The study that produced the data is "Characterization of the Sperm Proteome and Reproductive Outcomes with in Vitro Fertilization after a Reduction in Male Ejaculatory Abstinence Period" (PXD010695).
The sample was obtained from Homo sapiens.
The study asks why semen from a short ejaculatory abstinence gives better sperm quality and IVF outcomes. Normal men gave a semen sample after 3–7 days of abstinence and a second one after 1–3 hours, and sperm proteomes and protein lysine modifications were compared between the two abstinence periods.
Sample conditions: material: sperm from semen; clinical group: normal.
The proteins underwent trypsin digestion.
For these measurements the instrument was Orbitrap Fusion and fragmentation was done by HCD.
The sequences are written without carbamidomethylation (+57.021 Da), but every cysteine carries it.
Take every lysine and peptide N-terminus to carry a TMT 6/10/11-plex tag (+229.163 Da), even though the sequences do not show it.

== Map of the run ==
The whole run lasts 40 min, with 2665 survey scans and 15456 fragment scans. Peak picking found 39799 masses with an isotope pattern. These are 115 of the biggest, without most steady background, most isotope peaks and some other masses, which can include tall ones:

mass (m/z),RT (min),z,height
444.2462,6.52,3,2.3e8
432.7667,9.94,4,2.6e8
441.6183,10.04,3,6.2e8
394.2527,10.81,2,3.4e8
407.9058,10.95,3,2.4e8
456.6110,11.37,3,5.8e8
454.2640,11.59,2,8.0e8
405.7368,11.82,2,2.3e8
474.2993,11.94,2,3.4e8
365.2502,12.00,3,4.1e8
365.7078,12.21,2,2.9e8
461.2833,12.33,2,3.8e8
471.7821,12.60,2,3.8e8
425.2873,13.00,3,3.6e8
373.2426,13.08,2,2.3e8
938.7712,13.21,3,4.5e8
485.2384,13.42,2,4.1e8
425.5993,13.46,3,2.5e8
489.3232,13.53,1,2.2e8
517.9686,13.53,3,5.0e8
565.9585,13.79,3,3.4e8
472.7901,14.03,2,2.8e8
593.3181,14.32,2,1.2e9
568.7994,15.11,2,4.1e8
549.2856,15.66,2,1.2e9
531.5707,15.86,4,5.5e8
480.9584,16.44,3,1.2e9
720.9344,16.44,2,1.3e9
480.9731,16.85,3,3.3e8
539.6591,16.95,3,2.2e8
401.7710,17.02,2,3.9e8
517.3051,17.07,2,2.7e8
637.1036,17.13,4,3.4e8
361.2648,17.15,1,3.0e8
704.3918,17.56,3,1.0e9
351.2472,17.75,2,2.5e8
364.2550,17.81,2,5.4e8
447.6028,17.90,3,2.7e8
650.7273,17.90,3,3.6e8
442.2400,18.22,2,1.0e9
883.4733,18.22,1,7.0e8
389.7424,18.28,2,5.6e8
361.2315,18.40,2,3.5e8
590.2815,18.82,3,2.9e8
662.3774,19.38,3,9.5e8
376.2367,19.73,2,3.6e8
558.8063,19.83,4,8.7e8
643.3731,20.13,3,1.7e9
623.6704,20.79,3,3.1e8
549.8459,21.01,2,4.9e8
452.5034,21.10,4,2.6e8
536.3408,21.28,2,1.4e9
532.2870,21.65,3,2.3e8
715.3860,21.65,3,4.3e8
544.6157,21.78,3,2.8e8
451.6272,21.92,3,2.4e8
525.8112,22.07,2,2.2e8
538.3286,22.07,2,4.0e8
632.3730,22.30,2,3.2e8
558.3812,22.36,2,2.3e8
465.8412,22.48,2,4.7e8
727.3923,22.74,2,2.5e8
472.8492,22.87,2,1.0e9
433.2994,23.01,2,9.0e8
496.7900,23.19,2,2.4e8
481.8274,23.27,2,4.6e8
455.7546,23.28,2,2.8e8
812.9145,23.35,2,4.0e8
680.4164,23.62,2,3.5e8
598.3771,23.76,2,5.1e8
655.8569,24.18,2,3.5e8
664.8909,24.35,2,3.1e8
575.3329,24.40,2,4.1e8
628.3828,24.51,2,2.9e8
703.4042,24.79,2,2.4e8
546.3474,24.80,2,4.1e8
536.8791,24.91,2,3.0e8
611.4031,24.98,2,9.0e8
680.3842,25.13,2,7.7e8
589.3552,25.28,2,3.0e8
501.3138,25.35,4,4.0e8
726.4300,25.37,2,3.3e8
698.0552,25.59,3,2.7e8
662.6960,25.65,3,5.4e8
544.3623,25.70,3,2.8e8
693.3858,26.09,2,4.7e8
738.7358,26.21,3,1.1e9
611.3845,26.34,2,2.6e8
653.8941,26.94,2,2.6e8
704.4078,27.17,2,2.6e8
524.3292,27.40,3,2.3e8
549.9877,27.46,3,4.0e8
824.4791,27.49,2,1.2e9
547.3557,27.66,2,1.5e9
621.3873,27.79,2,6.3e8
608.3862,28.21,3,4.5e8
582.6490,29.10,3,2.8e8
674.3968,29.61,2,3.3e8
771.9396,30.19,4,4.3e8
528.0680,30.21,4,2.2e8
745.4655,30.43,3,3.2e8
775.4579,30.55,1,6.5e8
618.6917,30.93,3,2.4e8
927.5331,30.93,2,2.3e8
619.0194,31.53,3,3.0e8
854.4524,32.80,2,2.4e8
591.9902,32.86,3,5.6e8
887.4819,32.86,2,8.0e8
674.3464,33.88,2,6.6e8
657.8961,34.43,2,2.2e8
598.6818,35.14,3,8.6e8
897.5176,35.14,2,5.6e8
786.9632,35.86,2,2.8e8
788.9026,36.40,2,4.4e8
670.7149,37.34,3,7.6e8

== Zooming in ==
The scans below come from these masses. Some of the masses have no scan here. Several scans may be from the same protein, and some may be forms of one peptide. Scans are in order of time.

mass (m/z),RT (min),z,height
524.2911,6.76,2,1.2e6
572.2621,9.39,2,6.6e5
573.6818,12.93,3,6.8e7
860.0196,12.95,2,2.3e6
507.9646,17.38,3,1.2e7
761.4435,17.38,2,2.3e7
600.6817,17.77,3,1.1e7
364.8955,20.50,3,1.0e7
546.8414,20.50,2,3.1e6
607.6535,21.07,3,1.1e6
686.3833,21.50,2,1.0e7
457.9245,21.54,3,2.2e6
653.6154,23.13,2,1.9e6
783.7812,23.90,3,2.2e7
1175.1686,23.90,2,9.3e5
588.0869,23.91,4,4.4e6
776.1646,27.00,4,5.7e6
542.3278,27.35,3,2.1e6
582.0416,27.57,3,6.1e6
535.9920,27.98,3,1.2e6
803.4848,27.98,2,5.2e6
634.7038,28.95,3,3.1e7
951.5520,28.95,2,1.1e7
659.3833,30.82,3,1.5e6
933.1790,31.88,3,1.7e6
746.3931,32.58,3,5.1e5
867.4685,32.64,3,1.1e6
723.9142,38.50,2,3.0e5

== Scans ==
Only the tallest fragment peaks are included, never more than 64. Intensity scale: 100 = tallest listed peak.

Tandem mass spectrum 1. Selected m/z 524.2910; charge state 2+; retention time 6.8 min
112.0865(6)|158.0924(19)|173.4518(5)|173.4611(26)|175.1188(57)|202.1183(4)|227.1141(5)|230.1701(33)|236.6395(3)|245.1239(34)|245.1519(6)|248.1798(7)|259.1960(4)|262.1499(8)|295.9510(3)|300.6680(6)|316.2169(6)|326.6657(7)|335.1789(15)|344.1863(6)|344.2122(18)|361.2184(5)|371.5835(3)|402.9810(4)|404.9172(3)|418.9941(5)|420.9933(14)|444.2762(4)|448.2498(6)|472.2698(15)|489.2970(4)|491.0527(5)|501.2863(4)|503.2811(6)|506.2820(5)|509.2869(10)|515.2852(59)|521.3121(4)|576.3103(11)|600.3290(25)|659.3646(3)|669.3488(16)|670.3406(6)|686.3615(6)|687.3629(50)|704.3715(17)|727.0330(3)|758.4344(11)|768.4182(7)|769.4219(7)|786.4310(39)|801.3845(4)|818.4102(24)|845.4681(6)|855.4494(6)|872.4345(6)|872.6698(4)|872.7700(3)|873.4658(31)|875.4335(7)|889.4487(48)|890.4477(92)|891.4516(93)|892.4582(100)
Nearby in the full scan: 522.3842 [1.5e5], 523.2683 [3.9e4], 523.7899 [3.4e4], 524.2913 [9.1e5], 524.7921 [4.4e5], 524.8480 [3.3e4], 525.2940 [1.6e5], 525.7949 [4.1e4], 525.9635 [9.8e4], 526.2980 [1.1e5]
Assigned peaks: imm R-NH3 112.09, y1-NH3+ 158.09, y1+ 175.12, tag ion 230.17, y2-NH3+ 245.12, y2+ 262.15, a1+ 316.22, b1+ 344.21, y3+ 361.22, a2+ 444.28, y4+ 448.25, b2+ 472.27, precursor-H2O++ 515.29, y5+ 576.31, b3+ 600.33, a4+ 659.36, b4-H2O+ 669.35, b4-NH3+ 670.34, y6-H2O+ 686.36, b4+ 687.36, y6+ 704.37, a5+ 758.43, b5-H2O+ 768.42, b5+ 786.43, a6+ 845.47, b6-H2O+ 855.45, b6+ 873.47
Likeliest peptide: NQQSVSR 0.85; or other 0.15

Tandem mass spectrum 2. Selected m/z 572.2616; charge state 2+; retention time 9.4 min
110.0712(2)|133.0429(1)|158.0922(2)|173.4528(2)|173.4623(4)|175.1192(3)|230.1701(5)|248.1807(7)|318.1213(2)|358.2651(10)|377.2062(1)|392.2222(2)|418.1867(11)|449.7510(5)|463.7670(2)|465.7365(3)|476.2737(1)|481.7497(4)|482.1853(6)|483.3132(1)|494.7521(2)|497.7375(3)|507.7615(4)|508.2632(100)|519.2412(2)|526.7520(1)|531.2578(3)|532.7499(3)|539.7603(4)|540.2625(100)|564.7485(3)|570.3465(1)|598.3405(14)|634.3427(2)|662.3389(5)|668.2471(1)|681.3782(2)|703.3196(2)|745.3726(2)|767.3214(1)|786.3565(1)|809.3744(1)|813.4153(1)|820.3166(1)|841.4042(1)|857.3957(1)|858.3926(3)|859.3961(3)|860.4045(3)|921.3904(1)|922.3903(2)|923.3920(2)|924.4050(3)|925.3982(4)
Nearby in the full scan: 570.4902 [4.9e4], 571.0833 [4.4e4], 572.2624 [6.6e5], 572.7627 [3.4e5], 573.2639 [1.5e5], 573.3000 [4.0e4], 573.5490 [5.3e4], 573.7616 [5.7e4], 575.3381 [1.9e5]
Assigned peaks: imm C(cam) 133.04, y1-NH3+ 158.09, y1+ 175.12, tag ion 230.17, y2-NH3+ 318.12, b1+ 377.21, y3-CH4SO+ 418.19, b2+ 476.27, y3+ 482.19, b3-CH4SO+ 483.31, precursor-CH4SO++ 540.26, b4-CH4SO+ 598.34, a4+ 634.34, b4+ 662.34, y5+ 668.25, y6-CH4SO+ 703.32, b5-CH4SO+ 745.37, y6+ 767.32, b5+ 809.37
Likeliest peptide: M[Oxidation]VADM[Oxidation]CR 0.90
From: Proteasome activator complex subunit 4 (PSME4, Q14997)

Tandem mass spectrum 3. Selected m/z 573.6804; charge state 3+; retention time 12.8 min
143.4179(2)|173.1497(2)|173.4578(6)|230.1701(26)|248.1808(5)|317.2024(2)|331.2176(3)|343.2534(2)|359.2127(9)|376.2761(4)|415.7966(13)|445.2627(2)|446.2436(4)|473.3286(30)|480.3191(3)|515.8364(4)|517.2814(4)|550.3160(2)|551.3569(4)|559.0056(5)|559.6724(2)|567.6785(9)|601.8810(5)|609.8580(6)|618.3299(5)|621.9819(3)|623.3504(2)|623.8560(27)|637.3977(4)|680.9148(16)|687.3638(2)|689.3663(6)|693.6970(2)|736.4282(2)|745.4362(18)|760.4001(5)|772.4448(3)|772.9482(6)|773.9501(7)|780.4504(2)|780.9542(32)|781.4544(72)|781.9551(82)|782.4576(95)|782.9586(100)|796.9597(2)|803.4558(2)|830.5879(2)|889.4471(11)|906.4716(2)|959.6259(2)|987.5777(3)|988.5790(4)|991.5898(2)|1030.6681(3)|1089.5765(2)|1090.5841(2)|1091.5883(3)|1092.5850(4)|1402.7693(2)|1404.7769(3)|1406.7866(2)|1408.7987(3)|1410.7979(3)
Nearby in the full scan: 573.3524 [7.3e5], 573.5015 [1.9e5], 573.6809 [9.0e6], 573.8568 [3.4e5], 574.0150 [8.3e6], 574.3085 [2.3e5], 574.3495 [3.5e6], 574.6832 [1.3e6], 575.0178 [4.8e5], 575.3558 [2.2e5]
Assigned peaks: tag ion 230.17, a1+ 331.22, b1+ 359.21, y1+ 376.28, y3++ 415.80, b2+ 446.24, y2+ 473.33, y4++ 480.32, y5++ 515.84, b3+ 517.28, y6++ 551.36, precursor-H2O+++ 567.68, y7++ 601.88, b4+ 618.33, b8++ 623.86, y8++ 637.40, y9++ 680.91, b5+ 689.37, b6+ 760.40, y3+ 830.59, b7+ 889.45, y4+ 959.63, y5+ 1030.67
Likeliest peptide: ESATAAEKPK 0.99
From: Isoform 3 of Hexokinase-1 (HK1, P19367-3)

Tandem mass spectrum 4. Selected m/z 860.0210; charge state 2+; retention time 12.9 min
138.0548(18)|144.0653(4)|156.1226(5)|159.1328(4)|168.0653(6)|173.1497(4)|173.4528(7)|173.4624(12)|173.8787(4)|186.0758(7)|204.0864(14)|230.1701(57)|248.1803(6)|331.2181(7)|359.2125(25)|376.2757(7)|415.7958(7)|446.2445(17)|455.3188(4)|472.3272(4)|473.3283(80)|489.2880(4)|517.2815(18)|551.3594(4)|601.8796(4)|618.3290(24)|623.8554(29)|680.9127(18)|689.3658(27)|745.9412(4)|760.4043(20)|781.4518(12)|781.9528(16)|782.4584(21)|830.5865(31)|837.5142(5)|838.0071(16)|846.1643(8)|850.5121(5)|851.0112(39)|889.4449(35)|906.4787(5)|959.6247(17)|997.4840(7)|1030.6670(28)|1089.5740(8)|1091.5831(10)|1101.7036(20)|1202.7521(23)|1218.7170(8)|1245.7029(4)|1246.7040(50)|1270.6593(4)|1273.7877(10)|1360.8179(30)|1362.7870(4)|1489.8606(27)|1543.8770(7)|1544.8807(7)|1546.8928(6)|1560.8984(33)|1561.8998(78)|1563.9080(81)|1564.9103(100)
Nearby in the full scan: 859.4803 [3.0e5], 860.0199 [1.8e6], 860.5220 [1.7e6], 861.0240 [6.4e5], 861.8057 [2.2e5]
The same neutral mass as scan 3, at another charge and at about the same time. Recurring here: that scan's y1+, y2+, y3+, y4+, y5+, y6++, y7++ and y9++.
Assigned peaks: tag ion 230.17, a1+ 331.22, b1+ 359.21, y1+ 376.28, b2+ 446.24, y2-H2O+ 455.32, y2+ 473.33, a3+ 489.29, b3+ 517.28, y6++ 551.36, y7++ 601.88, b4+ 618.33, b8++ 623.86, y9++ 680.91, b5+ 689.37, b6+ 760.40, y3+ 830.59, precursor-H2O++ 851.01, b7+ 889.44, y4+ 959.62, y5+ 1030.67, y6+ 1101.70, y7+ 1202.75, a8+ 1218.72, b8+ 1246.70, y8+ 1273.79, y9+ 1360.82
Likeliest peptide: ESATAAEKPK 0.99
From: Isoform 3 of Hexokinase-1 (HK1, P19367-3)

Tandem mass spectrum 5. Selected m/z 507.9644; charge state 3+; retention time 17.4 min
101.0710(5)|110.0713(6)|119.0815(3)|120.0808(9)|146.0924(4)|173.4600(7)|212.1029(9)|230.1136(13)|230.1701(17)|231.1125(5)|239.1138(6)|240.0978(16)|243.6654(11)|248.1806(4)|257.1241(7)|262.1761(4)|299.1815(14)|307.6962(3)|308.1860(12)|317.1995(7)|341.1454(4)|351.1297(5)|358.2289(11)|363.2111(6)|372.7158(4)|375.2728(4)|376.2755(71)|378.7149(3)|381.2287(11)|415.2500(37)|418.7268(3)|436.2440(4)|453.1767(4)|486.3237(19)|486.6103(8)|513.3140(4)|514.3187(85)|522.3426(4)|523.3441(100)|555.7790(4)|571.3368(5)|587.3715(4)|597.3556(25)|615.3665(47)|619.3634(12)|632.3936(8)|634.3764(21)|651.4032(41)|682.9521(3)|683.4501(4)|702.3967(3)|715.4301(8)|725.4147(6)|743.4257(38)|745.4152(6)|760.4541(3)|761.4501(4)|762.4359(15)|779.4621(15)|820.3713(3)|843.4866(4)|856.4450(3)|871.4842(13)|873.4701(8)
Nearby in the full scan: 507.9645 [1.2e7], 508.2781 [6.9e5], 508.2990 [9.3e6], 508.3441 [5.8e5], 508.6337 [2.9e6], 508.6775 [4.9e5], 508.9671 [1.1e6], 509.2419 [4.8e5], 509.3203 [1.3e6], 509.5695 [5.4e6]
Assigned peaks: imm Q 101.07, imm F 120.08, int. TQ-H2O 212.10, int. TQ 230.11, tag ion 230.17, int. QQ 257.12, y2++ 262.18, b1+ 358.23, y1+ 376.28, b2+ 415.25, a3+ 486.32, b3+ 514.32, y2+ 523.34, a4+ 587.37, b4-H2O+ 597.36, b4+ 615.37, y3-NH3+ 634.38, y3+ 651.40, a5+ 715.43, b5-H2O+ 725.41, b5+ 743.43, y4-H2O+ 761.45, y4-NH3+ 762.44, y4+ 779.46, a6+ 843.49, b6+ 871.48
Likeliest peptide: QGVTQQQFK 0.99
From: Proteasome activator complex subunit 4 (PSME4, Q14997)

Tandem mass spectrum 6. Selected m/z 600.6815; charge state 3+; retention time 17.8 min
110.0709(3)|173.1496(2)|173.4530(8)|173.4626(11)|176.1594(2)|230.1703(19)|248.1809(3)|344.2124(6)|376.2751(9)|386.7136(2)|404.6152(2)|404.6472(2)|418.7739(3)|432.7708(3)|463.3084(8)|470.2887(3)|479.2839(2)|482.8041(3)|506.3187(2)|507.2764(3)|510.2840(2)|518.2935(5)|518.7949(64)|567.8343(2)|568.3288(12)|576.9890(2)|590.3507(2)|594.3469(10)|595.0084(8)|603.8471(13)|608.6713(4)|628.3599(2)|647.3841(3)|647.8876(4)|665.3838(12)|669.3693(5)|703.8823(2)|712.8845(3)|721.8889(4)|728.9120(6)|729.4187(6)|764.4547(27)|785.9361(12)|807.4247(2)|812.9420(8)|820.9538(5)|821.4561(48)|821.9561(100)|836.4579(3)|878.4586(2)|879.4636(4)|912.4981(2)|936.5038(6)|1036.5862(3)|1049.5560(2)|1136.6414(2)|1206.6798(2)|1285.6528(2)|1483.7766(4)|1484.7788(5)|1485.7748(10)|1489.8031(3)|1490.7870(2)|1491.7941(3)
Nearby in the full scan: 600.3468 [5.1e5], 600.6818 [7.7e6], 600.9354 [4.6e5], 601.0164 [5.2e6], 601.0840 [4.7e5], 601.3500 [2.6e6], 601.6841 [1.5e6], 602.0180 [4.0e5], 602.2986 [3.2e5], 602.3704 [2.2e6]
Assigned peaks: tag ion 230.17, b1+ 344.21, y1+ 376.28, b3++ 432.77, y2+ 463.31, a2+ 479.28, b2+ 507.28, b5-NH3++ 510.28, b5++ 518.79, b6++ 568.33, y3+ 594.35, precursor-NH3+++ 595.01, b7++ 603.85, y8++ 647.38, y8++ iso1 647.89, y4+ 665.38, b8++ 669.37, b9-H2O++ 703.88, b9++ 712.88, y9++ 728.91, y9++ iso1 729.42, y5+ 764.45, y7+ 936.50, b5+ 1036.59, b7+ 1206.68
Likeliest peptide: NYKGDVAMSK 0.99
From: AP-1 complex subunit mu-2 (AP1M2, Q9Y6Q5)

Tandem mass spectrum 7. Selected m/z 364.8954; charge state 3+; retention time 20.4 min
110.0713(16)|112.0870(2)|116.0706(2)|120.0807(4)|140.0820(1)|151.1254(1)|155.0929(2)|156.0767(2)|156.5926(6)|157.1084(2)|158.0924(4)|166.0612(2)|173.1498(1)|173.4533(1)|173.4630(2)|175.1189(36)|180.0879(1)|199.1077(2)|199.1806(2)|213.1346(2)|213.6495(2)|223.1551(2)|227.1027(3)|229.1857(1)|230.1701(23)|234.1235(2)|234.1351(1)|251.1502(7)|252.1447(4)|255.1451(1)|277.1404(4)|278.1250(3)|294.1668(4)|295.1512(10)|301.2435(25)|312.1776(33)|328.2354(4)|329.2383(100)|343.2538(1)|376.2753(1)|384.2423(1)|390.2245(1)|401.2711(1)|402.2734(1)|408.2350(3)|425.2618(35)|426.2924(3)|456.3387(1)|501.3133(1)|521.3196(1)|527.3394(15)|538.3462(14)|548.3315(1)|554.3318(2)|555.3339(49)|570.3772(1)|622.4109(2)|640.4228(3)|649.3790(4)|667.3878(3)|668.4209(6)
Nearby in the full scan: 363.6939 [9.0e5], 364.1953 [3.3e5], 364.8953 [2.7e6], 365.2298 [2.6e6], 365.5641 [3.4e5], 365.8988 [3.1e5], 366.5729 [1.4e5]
Assigned peaks: imm H 110.07, imm R-NH3 112.09, y2++ 156.59, y1-H2O+ 157.11, y1-NH3+ 158.09, y1+ 175.12, int. PE-CO 199.11, y3++ 213.13, int. LH-CO 223.16, int. PE 227.10, tag ion 230.17, int. LH 251.15, y2-H2O+ 294.17, y2-NH3+ 295.15, a1+ 301.24, y2+ 312.18, b1+ 329.24, y3-NH3+ 408.24, y3+ 425.26, b2+ 426.29, y4-NH3+ 521.32, a3+ 527.34, y4+ 538.35, b3+ 555.33, a4+ 640.42, y5-H2O+ 649.38, y5+ 667.39, b4+ 668.42
Likeliest peptide: VPELLHR 0.99
From: Proteasome activator complex subunit 4 (PSME4, Q14997)

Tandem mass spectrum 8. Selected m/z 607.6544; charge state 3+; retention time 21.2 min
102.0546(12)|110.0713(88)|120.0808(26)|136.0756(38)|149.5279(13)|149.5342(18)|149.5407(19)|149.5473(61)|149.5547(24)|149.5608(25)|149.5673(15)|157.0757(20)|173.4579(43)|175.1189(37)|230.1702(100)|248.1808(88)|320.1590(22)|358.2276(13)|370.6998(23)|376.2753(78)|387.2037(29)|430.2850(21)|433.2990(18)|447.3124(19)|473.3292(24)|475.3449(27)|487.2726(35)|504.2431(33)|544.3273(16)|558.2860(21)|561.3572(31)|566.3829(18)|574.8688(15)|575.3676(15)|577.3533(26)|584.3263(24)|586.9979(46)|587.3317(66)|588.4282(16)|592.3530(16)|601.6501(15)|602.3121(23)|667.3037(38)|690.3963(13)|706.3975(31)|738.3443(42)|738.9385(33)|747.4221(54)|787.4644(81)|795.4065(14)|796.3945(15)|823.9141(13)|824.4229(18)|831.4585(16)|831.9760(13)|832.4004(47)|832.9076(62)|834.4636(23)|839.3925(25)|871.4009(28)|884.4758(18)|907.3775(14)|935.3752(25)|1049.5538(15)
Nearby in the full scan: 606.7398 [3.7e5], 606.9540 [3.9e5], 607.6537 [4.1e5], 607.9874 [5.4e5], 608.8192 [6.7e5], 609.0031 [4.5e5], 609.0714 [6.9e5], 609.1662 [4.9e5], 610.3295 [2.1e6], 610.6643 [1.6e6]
Assigned peaks: imm E 102.05, imm F 120.08, y1+ 175.12, tag ion 230.17, y6++ 387.20, b2+ 430.29, y9++ 558.29, b3+ 577.35, precursor-H2O+++ 601.65, b4+ 706.40, b11++ 795.41, b12++ 823.91, b12++ iso1 824.42, b5+ 834.46, y7-NH3+ 871.40
Likeliest peptide: SLFEQVDREQQGR 0.90
From: Dehydrogenase/reductase SDR family member 1 (DHRS1, Q96LJ7)

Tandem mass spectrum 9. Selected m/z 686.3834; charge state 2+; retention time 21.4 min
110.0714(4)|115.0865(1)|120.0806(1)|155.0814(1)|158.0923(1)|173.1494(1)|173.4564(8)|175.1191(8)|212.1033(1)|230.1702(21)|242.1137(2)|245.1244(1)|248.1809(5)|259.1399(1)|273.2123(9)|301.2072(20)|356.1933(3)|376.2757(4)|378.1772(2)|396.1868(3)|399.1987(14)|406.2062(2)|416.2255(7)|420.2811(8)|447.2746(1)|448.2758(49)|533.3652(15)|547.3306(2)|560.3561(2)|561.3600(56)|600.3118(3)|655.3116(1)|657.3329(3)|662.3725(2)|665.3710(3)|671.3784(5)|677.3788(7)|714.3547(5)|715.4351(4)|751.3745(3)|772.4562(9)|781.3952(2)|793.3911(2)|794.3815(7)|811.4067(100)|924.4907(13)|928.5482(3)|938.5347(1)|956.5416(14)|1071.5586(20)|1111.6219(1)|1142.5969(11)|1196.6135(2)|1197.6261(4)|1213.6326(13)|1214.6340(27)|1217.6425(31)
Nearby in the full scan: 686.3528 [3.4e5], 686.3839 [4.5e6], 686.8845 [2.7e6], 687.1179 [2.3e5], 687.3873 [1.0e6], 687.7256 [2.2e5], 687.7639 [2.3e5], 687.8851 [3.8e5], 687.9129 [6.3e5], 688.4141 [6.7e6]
Assigned peaks: imm F 120.08, int. PG 155.08, y1-NH3+ 158.09, y1+ 175.12, int. PGG 212.10, tag ion 230.17, int. GPS 242.11, y2-NH3+ 245.12, a1+ 273.21, b1+ 301.21, int. PGGPS 396.19, y4-NH3+ 399.20, y9++ 406.21, y4+ 416.23, a2+ 420.28, b2+ 448.28, a3+ 533.37, b3+ 561.36, y6+ 600.31, y7+ 657.33, precursor-H2O++ 677.38, y8+ 714.35, b5+ 715.44, b6+ 772.46, y9-H2O+ 793.39, y9-NH3+ 794.38, y9+ 811.41, y10+ 924.49, a8+ 928.55, b8-H2O+ 938.53, b8+ 956.54, y11+ 1071.56
Likeliest peptide: AFIPGGPSPGSR 0.99
From: Putative phospholipase B-like 2 (PLBD2, Q8NHP8)

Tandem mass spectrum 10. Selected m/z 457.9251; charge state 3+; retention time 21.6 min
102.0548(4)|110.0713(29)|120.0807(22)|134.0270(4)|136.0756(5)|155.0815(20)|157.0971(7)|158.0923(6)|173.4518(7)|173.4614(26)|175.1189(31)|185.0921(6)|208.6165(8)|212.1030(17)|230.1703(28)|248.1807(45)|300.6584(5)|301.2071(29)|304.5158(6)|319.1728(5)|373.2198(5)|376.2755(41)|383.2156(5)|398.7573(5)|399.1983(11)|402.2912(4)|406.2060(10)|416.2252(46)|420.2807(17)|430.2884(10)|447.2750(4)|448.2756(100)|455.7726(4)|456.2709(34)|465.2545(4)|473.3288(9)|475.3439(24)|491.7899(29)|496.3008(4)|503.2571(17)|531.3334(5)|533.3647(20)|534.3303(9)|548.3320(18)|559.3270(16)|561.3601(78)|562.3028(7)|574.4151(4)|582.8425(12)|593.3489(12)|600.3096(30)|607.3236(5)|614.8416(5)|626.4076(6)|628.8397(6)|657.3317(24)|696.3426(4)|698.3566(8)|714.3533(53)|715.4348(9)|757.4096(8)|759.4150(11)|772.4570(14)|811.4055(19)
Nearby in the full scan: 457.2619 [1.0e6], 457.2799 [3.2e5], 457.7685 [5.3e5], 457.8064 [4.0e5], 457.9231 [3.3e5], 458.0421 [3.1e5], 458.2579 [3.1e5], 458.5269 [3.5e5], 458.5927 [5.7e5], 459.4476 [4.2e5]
Same neutral mass as scan 9, at another charge and at about the same time. Shared peaks include scan 9's b6+, y1+, y4+, y6+, y7+, y8+, y9+ and y9++.
Assigned peaks: imm F 120.08, int. PG 155.08, int. PS-CO 157.10, y1-NH3+ 158.09, y1+ 175.12, int. PS 185.09, y4++ 208.62, int. PGG 212.10, tag ion 230.17, y6++ 300.66, b1+ 301.21, y3+ 319.17, y4-NH3+ 399.20, y9++ 406.21, y4+ 416.23, a2+ 420.28, b2+ 448.28, y5+ 503.26, a3+ 533.36, b3+ 561.36, y6+ 600.31, y7+ 657.33, y8-H2O+ 696.34, y8+ 714.35, b5+ 715.43, b6+ 772.46, y9+ 811.41
Likeliest peptide: AFIPGGPSPGSR 0.99
From: Putative phospholipase B-like 2 (PLBD2, Q8NHP8)

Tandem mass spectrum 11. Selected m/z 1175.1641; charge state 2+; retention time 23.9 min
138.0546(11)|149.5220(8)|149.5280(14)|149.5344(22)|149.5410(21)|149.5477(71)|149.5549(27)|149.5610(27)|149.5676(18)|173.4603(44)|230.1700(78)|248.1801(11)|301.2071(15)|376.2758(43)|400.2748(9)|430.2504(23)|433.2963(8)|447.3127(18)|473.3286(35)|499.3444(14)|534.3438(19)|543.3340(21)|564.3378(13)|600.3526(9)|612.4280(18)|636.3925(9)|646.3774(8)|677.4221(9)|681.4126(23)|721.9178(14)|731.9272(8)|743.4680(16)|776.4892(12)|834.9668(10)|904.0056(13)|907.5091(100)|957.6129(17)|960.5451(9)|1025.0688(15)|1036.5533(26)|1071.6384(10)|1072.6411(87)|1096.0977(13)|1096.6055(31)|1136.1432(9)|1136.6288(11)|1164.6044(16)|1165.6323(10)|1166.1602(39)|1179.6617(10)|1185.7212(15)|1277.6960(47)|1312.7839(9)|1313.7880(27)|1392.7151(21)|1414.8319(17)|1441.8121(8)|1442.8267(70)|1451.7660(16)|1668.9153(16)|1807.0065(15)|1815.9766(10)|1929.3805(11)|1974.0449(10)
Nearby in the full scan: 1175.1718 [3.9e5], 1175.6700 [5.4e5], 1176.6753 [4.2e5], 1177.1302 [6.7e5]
Assigned peaks: tag ion 230.17, b1+ 301.21, y1+ 376.28, b2+ 430.25, y2+ 447.31, y3+ 534.34, b3+ 543.33, b4+ 600.35, y4+ 681.41, b9++ 721.92, b11++ 834.97, y12++ 904.01, y6+ 907.51, b5+ 957.61, y13++ 960.55, y14++ 1025.07, y7+ 1036.55, b6+ 1072.64, y8+ 1164.60, precursor-H2O++ 1166.16, b7+ 1185.72, y9+ 1277.70, b8+ 1313.79, y10+ 1392.72, a9+ 1414.83, b9+ 1442.83, b11+ 1668.92, y12+ 1807.01, b12+ 1815.98, b14+ 1974.04
Likeliest peptide: AELGKDLQEPEFSAK 0.99
From: Histamine N-methyltransferase (HNMT, P50135)

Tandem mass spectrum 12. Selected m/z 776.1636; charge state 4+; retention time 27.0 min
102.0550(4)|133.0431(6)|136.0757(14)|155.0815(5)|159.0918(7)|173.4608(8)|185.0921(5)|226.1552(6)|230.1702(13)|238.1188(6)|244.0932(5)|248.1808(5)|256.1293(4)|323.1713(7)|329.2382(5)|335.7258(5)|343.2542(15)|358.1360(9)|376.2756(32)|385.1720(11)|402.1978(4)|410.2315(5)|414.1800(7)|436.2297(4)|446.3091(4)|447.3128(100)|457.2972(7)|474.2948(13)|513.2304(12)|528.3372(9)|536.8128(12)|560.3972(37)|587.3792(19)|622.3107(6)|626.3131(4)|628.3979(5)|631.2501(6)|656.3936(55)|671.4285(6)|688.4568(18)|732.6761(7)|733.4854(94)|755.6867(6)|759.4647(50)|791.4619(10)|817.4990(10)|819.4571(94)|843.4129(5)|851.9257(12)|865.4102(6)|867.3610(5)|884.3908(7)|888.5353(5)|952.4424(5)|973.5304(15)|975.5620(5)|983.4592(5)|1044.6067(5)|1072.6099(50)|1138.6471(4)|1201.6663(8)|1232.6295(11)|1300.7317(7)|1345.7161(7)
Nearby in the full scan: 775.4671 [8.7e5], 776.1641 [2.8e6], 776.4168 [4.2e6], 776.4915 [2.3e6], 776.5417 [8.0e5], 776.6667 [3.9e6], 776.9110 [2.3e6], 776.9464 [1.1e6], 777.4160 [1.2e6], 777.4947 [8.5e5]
Assigned peaks: imm E 102.06, imm C(cam) 133.04, imm Y 136.08, int. PG 155.08, int. PS 185.09, tag ion 230.17, int. PSA-H2O 238.12, int. NE 244.09, int. PSA 256.13, b1+ 329.24, int. NNE 358.14, y1+ 376.28, int. EPSA 385.17, int. PGVC 414.18, y2+ 447.31, b2+ 457.30, int. PSAEQ 513.23, b3+ 528.34, y8++ 536.81, y3+ 560.40, int. PSAEQI 626.31, a4+ 628.40, b4+ 656.39, y4-NH3+ 671.43, y4+ 688.46, a5+ 791.46, y5+ 817.50, b5+ 819.46, y6+ 888.54, b7+ 973.53, y7+ 975.56, y9+ 1201.67, b9+ 1232.63, y10+ 1300.73, b10+ 1345.72
Likeliest peptide: VQAQYPGVCINNEVVEPSAEQIAK 0.99
From: Histamine N-methyltransferase (HNMT, P50135)

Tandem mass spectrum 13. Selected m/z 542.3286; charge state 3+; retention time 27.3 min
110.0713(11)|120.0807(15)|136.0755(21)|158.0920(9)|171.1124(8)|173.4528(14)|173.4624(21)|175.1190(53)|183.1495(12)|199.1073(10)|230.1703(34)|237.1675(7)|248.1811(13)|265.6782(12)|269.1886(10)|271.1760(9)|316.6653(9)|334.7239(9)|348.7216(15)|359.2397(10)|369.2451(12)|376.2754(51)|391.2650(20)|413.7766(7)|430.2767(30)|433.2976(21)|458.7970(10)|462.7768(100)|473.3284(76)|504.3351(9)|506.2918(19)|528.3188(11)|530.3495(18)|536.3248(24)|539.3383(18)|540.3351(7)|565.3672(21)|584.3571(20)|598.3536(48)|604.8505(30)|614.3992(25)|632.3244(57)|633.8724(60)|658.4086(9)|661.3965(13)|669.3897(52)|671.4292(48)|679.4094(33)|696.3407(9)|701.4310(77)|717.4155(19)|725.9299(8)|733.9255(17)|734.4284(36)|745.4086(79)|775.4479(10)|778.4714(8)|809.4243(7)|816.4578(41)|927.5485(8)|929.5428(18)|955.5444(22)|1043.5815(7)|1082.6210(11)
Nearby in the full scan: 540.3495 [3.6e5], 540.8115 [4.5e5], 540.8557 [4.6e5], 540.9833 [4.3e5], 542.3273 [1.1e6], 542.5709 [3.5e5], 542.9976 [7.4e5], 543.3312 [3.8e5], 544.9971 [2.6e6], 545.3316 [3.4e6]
Assigned peaks: y1-NH3+ 158.09, y1+ 175.12, tag ion 230.17, y2-NH3+ 271.18, b4++ 348.72, y3+ 359.24, y4+ 430.28, b6++ 462.78, b7++ 506.29, precursor-H2O+++ 536.32, b3-NH3+ 565.37, b9++ 598.35, y6+ 614.40, b10++ 633.87, b11++ 669.39, b4-NH3+ 679.41, y7+ 701.43, b12-NH3++ 717.42, b12++ 725.93, y8+ 816.46, y9+ 929.54, y10+ 1043.58, b8+ 1082.62
Likeliest peptide: RPVNLDSALAALR 0.99
From: Leucine repeat adapter protein 25 (FAM89B, Q8N5H3)

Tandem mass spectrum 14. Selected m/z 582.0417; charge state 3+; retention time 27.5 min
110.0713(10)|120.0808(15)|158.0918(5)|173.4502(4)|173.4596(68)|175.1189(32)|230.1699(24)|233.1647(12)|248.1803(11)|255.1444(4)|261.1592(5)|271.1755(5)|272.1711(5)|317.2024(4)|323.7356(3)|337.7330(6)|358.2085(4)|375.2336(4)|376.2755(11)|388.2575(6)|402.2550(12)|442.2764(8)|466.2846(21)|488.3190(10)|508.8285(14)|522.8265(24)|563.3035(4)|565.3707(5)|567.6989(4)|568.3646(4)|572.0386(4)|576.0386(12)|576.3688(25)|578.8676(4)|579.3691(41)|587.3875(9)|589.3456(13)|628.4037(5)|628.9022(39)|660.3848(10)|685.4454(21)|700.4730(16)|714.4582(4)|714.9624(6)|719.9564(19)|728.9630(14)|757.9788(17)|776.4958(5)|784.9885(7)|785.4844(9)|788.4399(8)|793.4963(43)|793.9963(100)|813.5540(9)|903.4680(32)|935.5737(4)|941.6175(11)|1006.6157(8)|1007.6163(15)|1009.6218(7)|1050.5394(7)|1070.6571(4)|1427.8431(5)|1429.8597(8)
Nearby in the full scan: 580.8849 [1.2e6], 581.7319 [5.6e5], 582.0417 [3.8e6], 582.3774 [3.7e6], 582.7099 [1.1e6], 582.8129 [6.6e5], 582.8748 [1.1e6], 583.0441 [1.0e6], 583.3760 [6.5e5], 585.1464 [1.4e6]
Assigned peaks: y1-NH3+ 158.09, y1+ 175.12, tag ion 230.17, y2-NH3+ 271.18, b1+ 317.20, b2++ 337.73, y3-NH3+ 358.21, y3+ 375.23, b3++ 402.26, b4++ 466.28, y4+ 488.32, b5++ 522.83, precursor-H2O+++ 576.04, precursor-NH3+++ 576.37, b6++ 579.37, y5+ 587.39, b7++ 628.90, b8++ 685.45, y6+ 700.47, y10++ 714.46, y10++ iso1 714.96, b9-H2O++ 719.96, b9++ 728.96, b10-H2O++ 776.50, y7+ 813.55, y8+ 941.62, y9+ 1070.66
Likeliest peptide: SKEQLLVLSLR 0.99
From: Inositol polyphosphate 4-phosphatase type II (INPP4B, O15327)

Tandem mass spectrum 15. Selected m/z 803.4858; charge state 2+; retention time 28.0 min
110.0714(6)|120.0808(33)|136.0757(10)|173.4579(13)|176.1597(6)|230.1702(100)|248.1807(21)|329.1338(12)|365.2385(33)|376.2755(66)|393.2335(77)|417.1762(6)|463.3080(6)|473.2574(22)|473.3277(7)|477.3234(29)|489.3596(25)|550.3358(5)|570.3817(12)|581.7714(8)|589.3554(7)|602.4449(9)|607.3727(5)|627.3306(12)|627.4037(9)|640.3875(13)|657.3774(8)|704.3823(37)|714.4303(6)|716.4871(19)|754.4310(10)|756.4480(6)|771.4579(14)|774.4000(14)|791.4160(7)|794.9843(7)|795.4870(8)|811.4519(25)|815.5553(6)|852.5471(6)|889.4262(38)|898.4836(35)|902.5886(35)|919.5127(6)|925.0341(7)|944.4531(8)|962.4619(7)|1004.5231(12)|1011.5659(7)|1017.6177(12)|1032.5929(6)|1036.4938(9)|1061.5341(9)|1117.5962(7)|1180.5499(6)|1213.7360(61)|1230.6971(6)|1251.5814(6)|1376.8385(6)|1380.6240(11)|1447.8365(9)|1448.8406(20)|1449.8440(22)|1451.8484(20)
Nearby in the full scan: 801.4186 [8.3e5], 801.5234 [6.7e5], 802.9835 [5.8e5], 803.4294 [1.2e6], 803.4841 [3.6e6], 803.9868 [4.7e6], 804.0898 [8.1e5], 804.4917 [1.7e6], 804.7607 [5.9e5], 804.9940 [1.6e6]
Assigned peaks: imm Y 136.08, tag ion 230.17, a1+ 365.24, y1+ 376.28, b1+ 393.23, y2+ 489.36, y8-NH3++ 550.34, b3+ 589.36, y3+ 602.44, y9++ 607.37, b4+ 704.38, y4+ 716.49, b5+ 791.42, y5+ 815.56, y6+ 902.59, b7+ 1004.52, y7+ 1017.62, y9+ 1213.74, b9+ 1230.70
Likeliest peptide: YPVN[Deamidated]SVNILK 0.99
From: T-complex protein 1 subunit alpha (TCP1, P17987)

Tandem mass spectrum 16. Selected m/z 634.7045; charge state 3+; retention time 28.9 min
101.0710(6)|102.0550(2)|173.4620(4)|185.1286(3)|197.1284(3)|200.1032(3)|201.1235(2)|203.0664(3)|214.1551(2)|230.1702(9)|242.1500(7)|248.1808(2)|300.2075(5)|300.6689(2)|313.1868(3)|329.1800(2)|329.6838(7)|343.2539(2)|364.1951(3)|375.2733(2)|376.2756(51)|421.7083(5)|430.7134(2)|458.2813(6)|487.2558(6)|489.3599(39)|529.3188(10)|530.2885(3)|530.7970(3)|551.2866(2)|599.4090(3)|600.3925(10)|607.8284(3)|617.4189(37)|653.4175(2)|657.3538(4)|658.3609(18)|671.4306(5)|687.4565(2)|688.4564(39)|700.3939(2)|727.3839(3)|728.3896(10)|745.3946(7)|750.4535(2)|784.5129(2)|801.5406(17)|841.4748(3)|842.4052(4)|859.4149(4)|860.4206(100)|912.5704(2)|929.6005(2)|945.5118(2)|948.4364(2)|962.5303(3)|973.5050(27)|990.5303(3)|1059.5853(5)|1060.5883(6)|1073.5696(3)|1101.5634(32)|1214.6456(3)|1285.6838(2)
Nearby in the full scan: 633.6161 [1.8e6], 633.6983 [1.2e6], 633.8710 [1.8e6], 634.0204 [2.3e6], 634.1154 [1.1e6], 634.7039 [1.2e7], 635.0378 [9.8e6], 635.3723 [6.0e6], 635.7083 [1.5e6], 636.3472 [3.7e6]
Assigned peaks: imm Q 101.07, imm E 102.06, int. LA 185.13, int. AQ 200.10, int. SD 203.07, int. LQ-CO 214.16, tag ion 230.17, int. LQ 242.15, int. QLA 313.19, b1+ 343.25, y1+ 376.28, b2+ 458.28, y2+ 489.36, b3+ 529.32, y3-H2O+ 599.41, y3-NH3+ 600.39, y3+ 617.42, b4+ 658.36, y4-NH3+ 671.43, y4+ 688.46, b5-H2O+ 727.38, b5+ 745.39, y5-NH3+ 784.51, y5+ 801.54, b6-H2O+ 842.41, b6+ 860.42, y6-NH3+ 912.57, y6+ 929.60, a7+ 945.51, b7+ 973.51, a8+ 1073.57, b8+ 1101.56, b9+ 1214.65, b10+ 1285.68
Likeliest peptide: LDAESDLQLAQIK 0.99
From: Proteasome activator complex subunit 4 (PSME4, Q14997)

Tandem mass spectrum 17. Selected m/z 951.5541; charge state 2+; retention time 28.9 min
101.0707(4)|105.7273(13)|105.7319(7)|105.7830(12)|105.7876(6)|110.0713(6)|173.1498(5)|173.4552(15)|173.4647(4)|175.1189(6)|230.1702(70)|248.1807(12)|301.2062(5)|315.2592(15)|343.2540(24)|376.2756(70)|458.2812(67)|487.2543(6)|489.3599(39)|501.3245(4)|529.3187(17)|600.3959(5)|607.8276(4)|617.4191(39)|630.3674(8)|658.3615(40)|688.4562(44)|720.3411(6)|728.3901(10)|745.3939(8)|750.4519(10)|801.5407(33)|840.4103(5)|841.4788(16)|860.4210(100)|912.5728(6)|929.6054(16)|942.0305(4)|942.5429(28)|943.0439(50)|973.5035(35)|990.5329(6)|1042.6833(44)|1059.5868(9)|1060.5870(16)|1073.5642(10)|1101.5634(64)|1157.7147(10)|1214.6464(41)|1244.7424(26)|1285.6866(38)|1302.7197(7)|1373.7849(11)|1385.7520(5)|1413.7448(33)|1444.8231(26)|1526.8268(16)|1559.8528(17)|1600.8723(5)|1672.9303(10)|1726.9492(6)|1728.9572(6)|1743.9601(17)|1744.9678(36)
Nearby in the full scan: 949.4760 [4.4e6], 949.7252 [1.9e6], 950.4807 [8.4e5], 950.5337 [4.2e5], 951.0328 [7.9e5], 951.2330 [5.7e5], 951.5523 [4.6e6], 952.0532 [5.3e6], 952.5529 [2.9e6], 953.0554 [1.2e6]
Same neutral mass as scan 16, at another charge and at about the same time. The peaks in common include that scan's b9+, b10+, y1+, y2+, y3+, y4+, y5+ and y6+.
Assigned peaks: imm Q 101.07, tag ion 230.17, a1+ 315.26, b1+ 343.25, y1+ 376.28, b2+ 458.28, y2+ 489.36, a3+ 501.32, b3+ 529.32, y3-NH3+ 600.40, y3+ 617.42, a4+ 630.37, b4+ 658.36, y4+ 688.46, b5+ 745.39, y5+ 801.54, b6+ 860.42, y6-NH3+ 912.57, y6+ 929.61, precursor-H2O++ 942.54, precursor-NH3++ 943.04, b7+ 973.50, y7+ 1042.68, a8+ 1073.56, b8+ 1101.56, y8+ 1157.71, b9+ 1214.65, y9+ 1244.74, b10+ 1285.69, y10+ 1373.78, a11+ 1385.75, b11+ 1413.74, y11+ 1444.82, b12+ 1526.83, y12+ 1559.85
Likeliest peptide: LDAESDLQLAQIK 0.99
From: Proteasome activator complex subunit 4 (PSME4, Q14997)

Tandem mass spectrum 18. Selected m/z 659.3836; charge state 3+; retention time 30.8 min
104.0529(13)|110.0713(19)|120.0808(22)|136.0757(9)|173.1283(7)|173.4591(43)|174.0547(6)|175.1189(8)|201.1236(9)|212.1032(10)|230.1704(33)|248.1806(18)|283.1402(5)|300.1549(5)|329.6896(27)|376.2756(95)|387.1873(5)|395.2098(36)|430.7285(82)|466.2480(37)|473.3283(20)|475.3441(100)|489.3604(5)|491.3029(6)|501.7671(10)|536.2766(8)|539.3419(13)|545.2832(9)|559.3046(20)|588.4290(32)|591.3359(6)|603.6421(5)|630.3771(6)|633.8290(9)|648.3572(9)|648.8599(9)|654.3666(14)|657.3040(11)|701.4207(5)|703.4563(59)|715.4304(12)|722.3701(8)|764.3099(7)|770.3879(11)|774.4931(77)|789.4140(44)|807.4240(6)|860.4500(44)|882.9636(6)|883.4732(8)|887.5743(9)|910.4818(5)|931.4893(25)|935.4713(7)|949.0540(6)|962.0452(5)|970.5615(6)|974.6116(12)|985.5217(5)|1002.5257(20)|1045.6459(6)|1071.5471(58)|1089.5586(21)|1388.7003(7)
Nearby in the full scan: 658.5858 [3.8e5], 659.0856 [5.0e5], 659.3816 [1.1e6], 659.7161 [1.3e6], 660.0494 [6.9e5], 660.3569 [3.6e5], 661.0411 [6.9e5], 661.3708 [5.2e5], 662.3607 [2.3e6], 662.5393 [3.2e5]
Assigned peaks: imm M 104.05, int. SI-CO 173.13, int. SI 201.12, tag ion 230.17, int. IAN[Deamidated] 300.15, y1+ 376.28, int. SIAN[Deamidated] 387.19, y2+ 475.34, b3+ 559.30, y3+ 588.43, y4+ 703.46, y5+ 774.49, b5+ 789.41, b6+ 860.45, y6+ 887.57, b7+ 931.49, y7+ 974.61, b8+ 1002.53, y8+ 1045.65, b9-H2O+ 1071.55, b9+ 1089.56, b12+ 1388.70
Likeliest peptide: SQNVMAAASIAN[Deamidated]IVK 0.99
From: T-complex protein 1 subunit alpha (TCP1, P17987)

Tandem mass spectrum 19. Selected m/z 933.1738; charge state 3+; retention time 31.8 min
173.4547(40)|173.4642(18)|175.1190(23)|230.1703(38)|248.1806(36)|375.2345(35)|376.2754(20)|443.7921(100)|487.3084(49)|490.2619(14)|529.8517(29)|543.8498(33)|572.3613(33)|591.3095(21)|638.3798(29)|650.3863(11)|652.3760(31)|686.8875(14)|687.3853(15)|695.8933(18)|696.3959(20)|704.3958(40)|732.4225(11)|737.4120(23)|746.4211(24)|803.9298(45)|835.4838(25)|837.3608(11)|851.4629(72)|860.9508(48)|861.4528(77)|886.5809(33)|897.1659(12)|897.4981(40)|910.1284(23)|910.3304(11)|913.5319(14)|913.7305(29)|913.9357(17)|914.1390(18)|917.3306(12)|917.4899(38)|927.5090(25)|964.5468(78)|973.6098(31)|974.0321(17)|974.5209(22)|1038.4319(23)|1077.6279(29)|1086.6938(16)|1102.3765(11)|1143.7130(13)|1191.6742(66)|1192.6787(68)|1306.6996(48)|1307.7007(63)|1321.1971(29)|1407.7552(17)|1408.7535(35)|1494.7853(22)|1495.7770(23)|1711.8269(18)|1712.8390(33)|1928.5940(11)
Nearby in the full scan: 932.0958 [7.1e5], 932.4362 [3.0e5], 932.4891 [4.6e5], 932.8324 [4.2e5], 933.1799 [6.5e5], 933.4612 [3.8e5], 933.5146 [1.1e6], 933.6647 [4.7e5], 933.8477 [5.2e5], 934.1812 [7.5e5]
Assigned peaks: y1+ 175.12, tag ion 230.17, y3+ 375.23, b4++ 443.79, b5++ 487.31, y4+ 490.26, b6++ 543.85, b7++ 572.36, y5+ 591.31, b8++ 652.38, b9-H2O++ 686.89, b9-NH3++ 687.39, b9++ 695.89, b9++ iso1 696.40, y6+ 704.40, b10-H2O++ 737.41, b10++ 746.42, b11++ 803.93, y7+ 851.46, b12++ 860.95, b12++ iso1 861.45, b4+ 886.58, b13++ 917.49, precursor-NH3+++ 927.51, y8+ 964.55, b5+ 973.61, b14++ 974.03, y9+ 1077.63, b6+ 1086.69, b7+ 1143.71, y10+ 1191.67, y10+ iso1 1192.68, y11+ 1306.70, y11+ iso1 1307.70, y12+ 1407.76, y13+ 1494.79, y13+ iso1 1495.78, y15+ 1711.83, y15+ iso1 1712.84
Likeliest peptide: KIADSIGCSTN[Deamidated]NILFLTDVTR 0.99
From: Enolase-phosphatase E1 (ENOPH1, Q9UHY7)

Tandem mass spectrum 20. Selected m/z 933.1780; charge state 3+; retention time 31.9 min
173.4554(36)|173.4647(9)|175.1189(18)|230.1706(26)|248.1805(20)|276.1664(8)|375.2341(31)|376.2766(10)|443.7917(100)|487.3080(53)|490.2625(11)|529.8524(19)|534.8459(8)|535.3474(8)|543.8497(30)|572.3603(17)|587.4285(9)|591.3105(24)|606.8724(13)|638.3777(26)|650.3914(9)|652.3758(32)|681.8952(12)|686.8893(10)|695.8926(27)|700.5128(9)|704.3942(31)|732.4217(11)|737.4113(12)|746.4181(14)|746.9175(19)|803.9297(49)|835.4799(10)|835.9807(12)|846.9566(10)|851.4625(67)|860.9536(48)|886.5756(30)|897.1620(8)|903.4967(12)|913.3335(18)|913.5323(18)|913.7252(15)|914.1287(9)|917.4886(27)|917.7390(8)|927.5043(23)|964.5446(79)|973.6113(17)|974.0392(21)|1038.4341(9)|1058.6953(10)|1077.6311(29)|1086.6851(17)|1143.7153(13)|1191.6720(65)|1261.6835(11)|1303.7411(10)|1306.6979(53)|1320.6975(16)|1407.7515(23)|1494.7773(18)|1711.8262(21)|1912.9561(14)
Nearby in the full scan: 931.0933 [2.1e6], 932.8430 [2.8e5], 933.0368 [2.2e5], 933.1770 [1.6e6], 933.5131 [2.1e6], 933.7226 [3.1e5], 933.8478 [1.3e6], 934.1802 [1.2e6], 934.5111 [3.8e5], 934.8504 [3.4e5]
The same precursor as scan 19 and at about the same time. Recurring here: that scan's y7+, y8+, y9+, y10+, y11+, y12+, y13+ and y15+.
Assigned peaks: y1+ 175.12, tag ion 230.17, y2+ 276.17, y3+ 375.23, b4++ 443.79, b5++ 487.31, y4+ 490.26, b6-H2O++ 534.85, b6-H2O++ iso1 535.35, b6++ 543.85, b7++ 572.36, b1+ 587.43, y5+ 591.31, b8++ 652.38, b9-H2O++ 686.89, b9++ 695.89, b2+ 700.51, y6+ 704.39, b10-H2O++ 737.41, b10++ 746.42, b10++ iso1 746.92, b11++ 803.93, y7+ 851.46, b12++ 860.95, b4+ 886.58, b13++ 917.49, precursor-NH3+++ 927.50, y8+ 964.54, b5+ 973.61, b14++ 974.04, a6+ 1058.70, y9+ 1077.63, b6+ 1086.69, b7+ 1143.72, y10+ 1191.67, b19++ 1261.68, b8+ 1303.74, y11+ 1306.70, y12+ 1407.75, y13+ 1494.78, y15+ 1711.83
Likeliest peptide: KIADSIGCSTN[Deamidated]NILFLTDVTR 0.99
From: Enolase-phosphatase E1 (ENOPH1, Q9UHY7)

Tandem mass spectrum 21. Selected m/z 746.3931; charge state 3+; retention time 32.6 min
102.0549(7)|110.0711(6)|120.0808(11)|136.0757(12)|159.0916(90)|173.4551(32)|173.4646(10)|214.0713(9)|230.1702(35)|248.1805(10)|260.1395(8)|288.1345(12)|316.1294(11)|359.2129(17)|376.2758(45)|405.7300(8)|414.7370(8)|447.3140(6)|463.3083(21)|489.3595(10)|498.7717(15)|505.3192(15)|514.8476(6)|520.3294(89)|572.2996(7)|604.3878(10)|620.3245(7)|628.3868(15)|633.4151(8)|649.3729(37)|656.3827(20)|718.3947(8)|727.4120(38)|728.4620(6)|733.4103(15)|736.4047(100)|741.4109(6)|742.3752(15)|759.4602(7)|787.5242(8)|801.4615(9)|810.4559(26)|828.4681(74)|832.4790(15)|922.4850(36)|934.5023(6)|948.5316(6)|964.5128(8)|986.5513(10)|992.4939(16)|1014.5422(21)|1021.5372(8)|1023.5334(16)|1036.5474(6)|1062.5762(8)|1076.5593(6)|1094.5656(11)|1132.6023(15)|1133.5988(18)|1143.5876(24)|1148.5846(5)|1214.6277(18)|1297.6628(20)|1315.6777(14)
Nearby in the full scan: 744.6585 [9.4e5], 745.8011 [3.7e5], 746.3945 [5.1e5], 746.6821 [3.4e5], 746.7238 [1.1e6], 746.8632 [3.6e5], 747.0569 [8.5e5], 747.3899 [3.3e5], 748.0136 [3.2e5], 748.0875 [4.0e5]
Assigned peaks: imm E 102.05, imm W 159.09, tag ion 230.17, int. TW-CO 260.14, int. TW 288.13, int. WE 316.13, b1+ 359.21, y1+ 376.28, y2+ 463.31, y3+ 520.33, a4+ 628.39, y4+ 649.37, b4+ 656.38, y5-H2O+ 718.39, y5+ 736.40, b6-H2O+ 810.46, b6+ 828.47, y6+ 922.49, a7+ 986.55, b7+ 1014.54, y7+ 1023.53, y8-H2O+ 1076.56, y8+ 1094.57, b8+ 1143.59, b9+ 1214.63, b10-H2O+ 1297.66, b10+ 1315.68
Likeliest peptide: EPSLATWEATWSEGSK 0.90
From: LIM domain only protein 7 (LMO7, Q8WWI1)

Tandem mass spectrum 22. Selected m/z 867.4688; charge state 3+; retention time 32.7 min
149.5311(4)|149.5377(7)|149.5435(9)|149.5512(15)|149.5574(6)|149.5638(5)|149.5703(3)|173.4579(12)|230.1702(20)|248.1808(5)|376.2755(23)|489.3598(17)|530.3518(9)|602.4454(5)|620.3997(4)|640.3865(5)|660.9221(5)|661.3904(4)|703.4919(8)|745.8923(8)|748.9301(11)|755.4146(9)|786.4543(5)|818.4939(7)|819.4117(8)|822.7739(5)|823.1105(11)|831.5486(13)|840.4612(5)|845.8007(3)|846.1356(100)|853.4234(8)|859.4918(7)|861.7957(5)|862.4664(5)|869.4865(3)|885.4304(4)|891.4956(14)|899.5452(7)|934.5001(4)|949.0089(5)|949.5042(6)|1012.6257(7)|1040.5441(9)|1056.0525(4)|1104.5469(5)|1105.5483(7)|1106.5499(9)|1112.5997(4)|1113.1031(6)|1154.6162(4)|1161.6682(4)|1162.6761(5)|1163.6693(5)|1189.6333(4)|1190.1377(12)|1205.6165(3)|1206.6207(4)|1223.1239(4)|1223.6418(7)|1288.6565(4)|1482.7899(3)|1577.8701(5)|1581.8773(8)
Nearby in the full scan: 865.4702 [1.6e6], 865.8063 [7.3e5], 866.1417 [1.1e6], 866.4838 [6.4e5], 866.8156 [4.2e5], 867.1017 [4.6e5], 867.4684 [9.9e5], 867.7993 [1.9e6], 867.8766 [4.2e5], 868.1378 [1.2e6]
Assigned peaks: nothing assigned
Likeliest peptide: not identified

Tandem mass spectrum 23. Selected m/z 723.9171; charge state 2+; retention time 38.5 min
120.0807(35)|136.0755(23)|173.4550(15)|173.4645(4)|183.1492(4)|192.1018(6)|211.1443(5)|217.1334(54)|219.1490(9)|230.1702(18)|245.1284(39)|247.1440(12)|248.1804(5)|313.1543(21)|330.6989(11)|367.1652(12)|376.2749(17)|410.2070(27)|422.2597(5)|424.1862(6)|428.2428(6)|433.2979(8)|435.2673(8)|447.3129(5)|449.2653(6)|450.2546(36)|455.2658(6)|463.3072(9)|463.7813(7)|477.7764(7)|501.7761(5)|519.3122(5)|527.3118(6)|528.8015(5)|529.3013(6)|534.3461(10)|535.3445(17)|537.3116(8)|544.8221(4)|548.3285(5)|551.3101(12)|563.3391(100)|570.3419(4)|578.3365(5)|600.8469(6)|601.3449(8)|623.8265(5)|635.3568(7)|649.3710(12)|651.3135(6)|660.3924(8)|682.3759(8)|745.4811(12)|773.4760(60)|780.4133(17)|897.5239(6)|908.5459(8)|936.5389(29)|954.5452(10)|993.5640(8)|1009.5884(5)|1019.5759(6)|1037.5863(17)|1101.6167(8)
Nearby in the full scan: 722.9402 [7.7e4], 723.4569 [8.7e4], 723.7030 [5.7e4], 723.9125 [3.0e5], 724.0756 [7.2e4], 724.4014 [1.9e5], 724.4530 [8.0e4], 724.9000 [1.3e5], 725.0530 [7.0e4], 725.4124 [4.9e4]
Assigned peaks: nothing assigned
Likeliest peptide: none found

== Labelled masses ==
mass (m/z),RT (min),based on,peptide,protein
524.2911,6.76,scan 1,NQQSVSR,-
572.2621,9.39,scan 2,M[Oxidation]VADM[Oxidation]CR,PSME4
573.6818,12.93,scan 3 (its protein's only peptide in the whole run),ESATAAEKPK,HK1 (rests on one peptide)
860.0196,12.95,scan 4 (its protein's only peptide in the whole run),ESATAAEKPK,HK1 (rests on one peptide)
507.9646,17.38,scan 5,QGVTQQQFK,PSME4
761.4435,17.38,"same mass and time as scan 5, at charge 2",QGVTQQQFK,PSME4
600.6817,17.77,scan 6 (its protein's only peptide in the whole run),NYKGDVAMSK,AP1M2 (rests on one peptide)
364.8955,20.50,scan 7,VPELLHR,PSME4
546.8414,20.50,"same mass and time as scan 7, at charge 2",VPELLHR,PSME4
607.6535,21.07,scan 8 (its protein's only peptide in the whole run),SLFEQVDREQQGR,DHRS1 (rests on one peptide)
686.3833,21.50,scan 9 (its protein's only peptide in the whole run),AFIPGGPSPGSR,PLBD2 (rests on one peptide)
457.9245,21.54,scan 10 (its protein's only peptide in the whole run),AFIPGGPSPGSR,PLBD2 (rests on one peptide)
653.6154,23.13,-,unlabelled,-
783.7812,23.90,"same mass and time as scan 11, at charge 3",AELGKDLQEPEFSAK,HNMT
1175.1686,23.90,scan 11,AELGKDLQEPEFSAK,HNMT
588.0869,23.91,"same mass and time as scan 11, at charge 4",AELGKDLQEPEFSAK,HNMT
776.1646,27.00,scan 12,VQAQYPGVCINNEVVEPSAEQIAK,HNMT
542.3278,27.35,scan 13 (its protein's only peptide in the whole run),RPVNLDSALAALR,FAM89B (rests on one peptide)
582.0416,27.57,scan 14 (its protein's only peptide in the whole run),SKEQLLVLSLR,INPP4B (rests on one peptide)
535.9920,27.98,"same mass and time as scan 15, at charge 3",YPVN[Deamidated]SVNILK,TCP1
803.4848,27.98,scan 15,YPVN[Deamidated]SVNILK,TCP1
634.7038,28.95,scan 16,LDAESDLQLAQIK,PSME4
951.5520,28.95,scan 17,LDAESDLQLAQIK,PSME4
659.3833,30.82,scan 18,SQNVMAAASIAN[Deamidated]IVK,TCP1
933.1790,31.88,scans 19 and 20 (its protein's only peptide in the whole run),KIADSIGCSTN[Deamidated]NILFLTDVTR,ENOPH1 (rests on one peptide)
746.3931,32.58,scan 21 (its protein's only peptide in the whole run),EPSLATWEATWSEGSK,LMO7 (rests on one peptide)
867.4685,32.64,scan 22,unlabelled,-
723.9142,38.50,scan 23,unlabelled,-

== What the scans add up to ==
- Scans 2, 5, 7, 16 and 17: 4 peptides of Proteasome activator complex subunit 4 (PSME4, Q14997). These scans cover residues 44-56, 626-632, 1017-1025 and 1479-1485 of its 1843 residues.
- Scans 11 and 12: 2 peptides of Histamine N-methyltransferase (HNMT, P50135). These scans cover residues 74-97 and 260-274 of its 292 residues.
- Scans 15 and 18: 2 peptides of T-complex protein 1 subunit alpha (TCP1, P17987). These scans cover residues 19-33 and 190-199 of its 556 residues.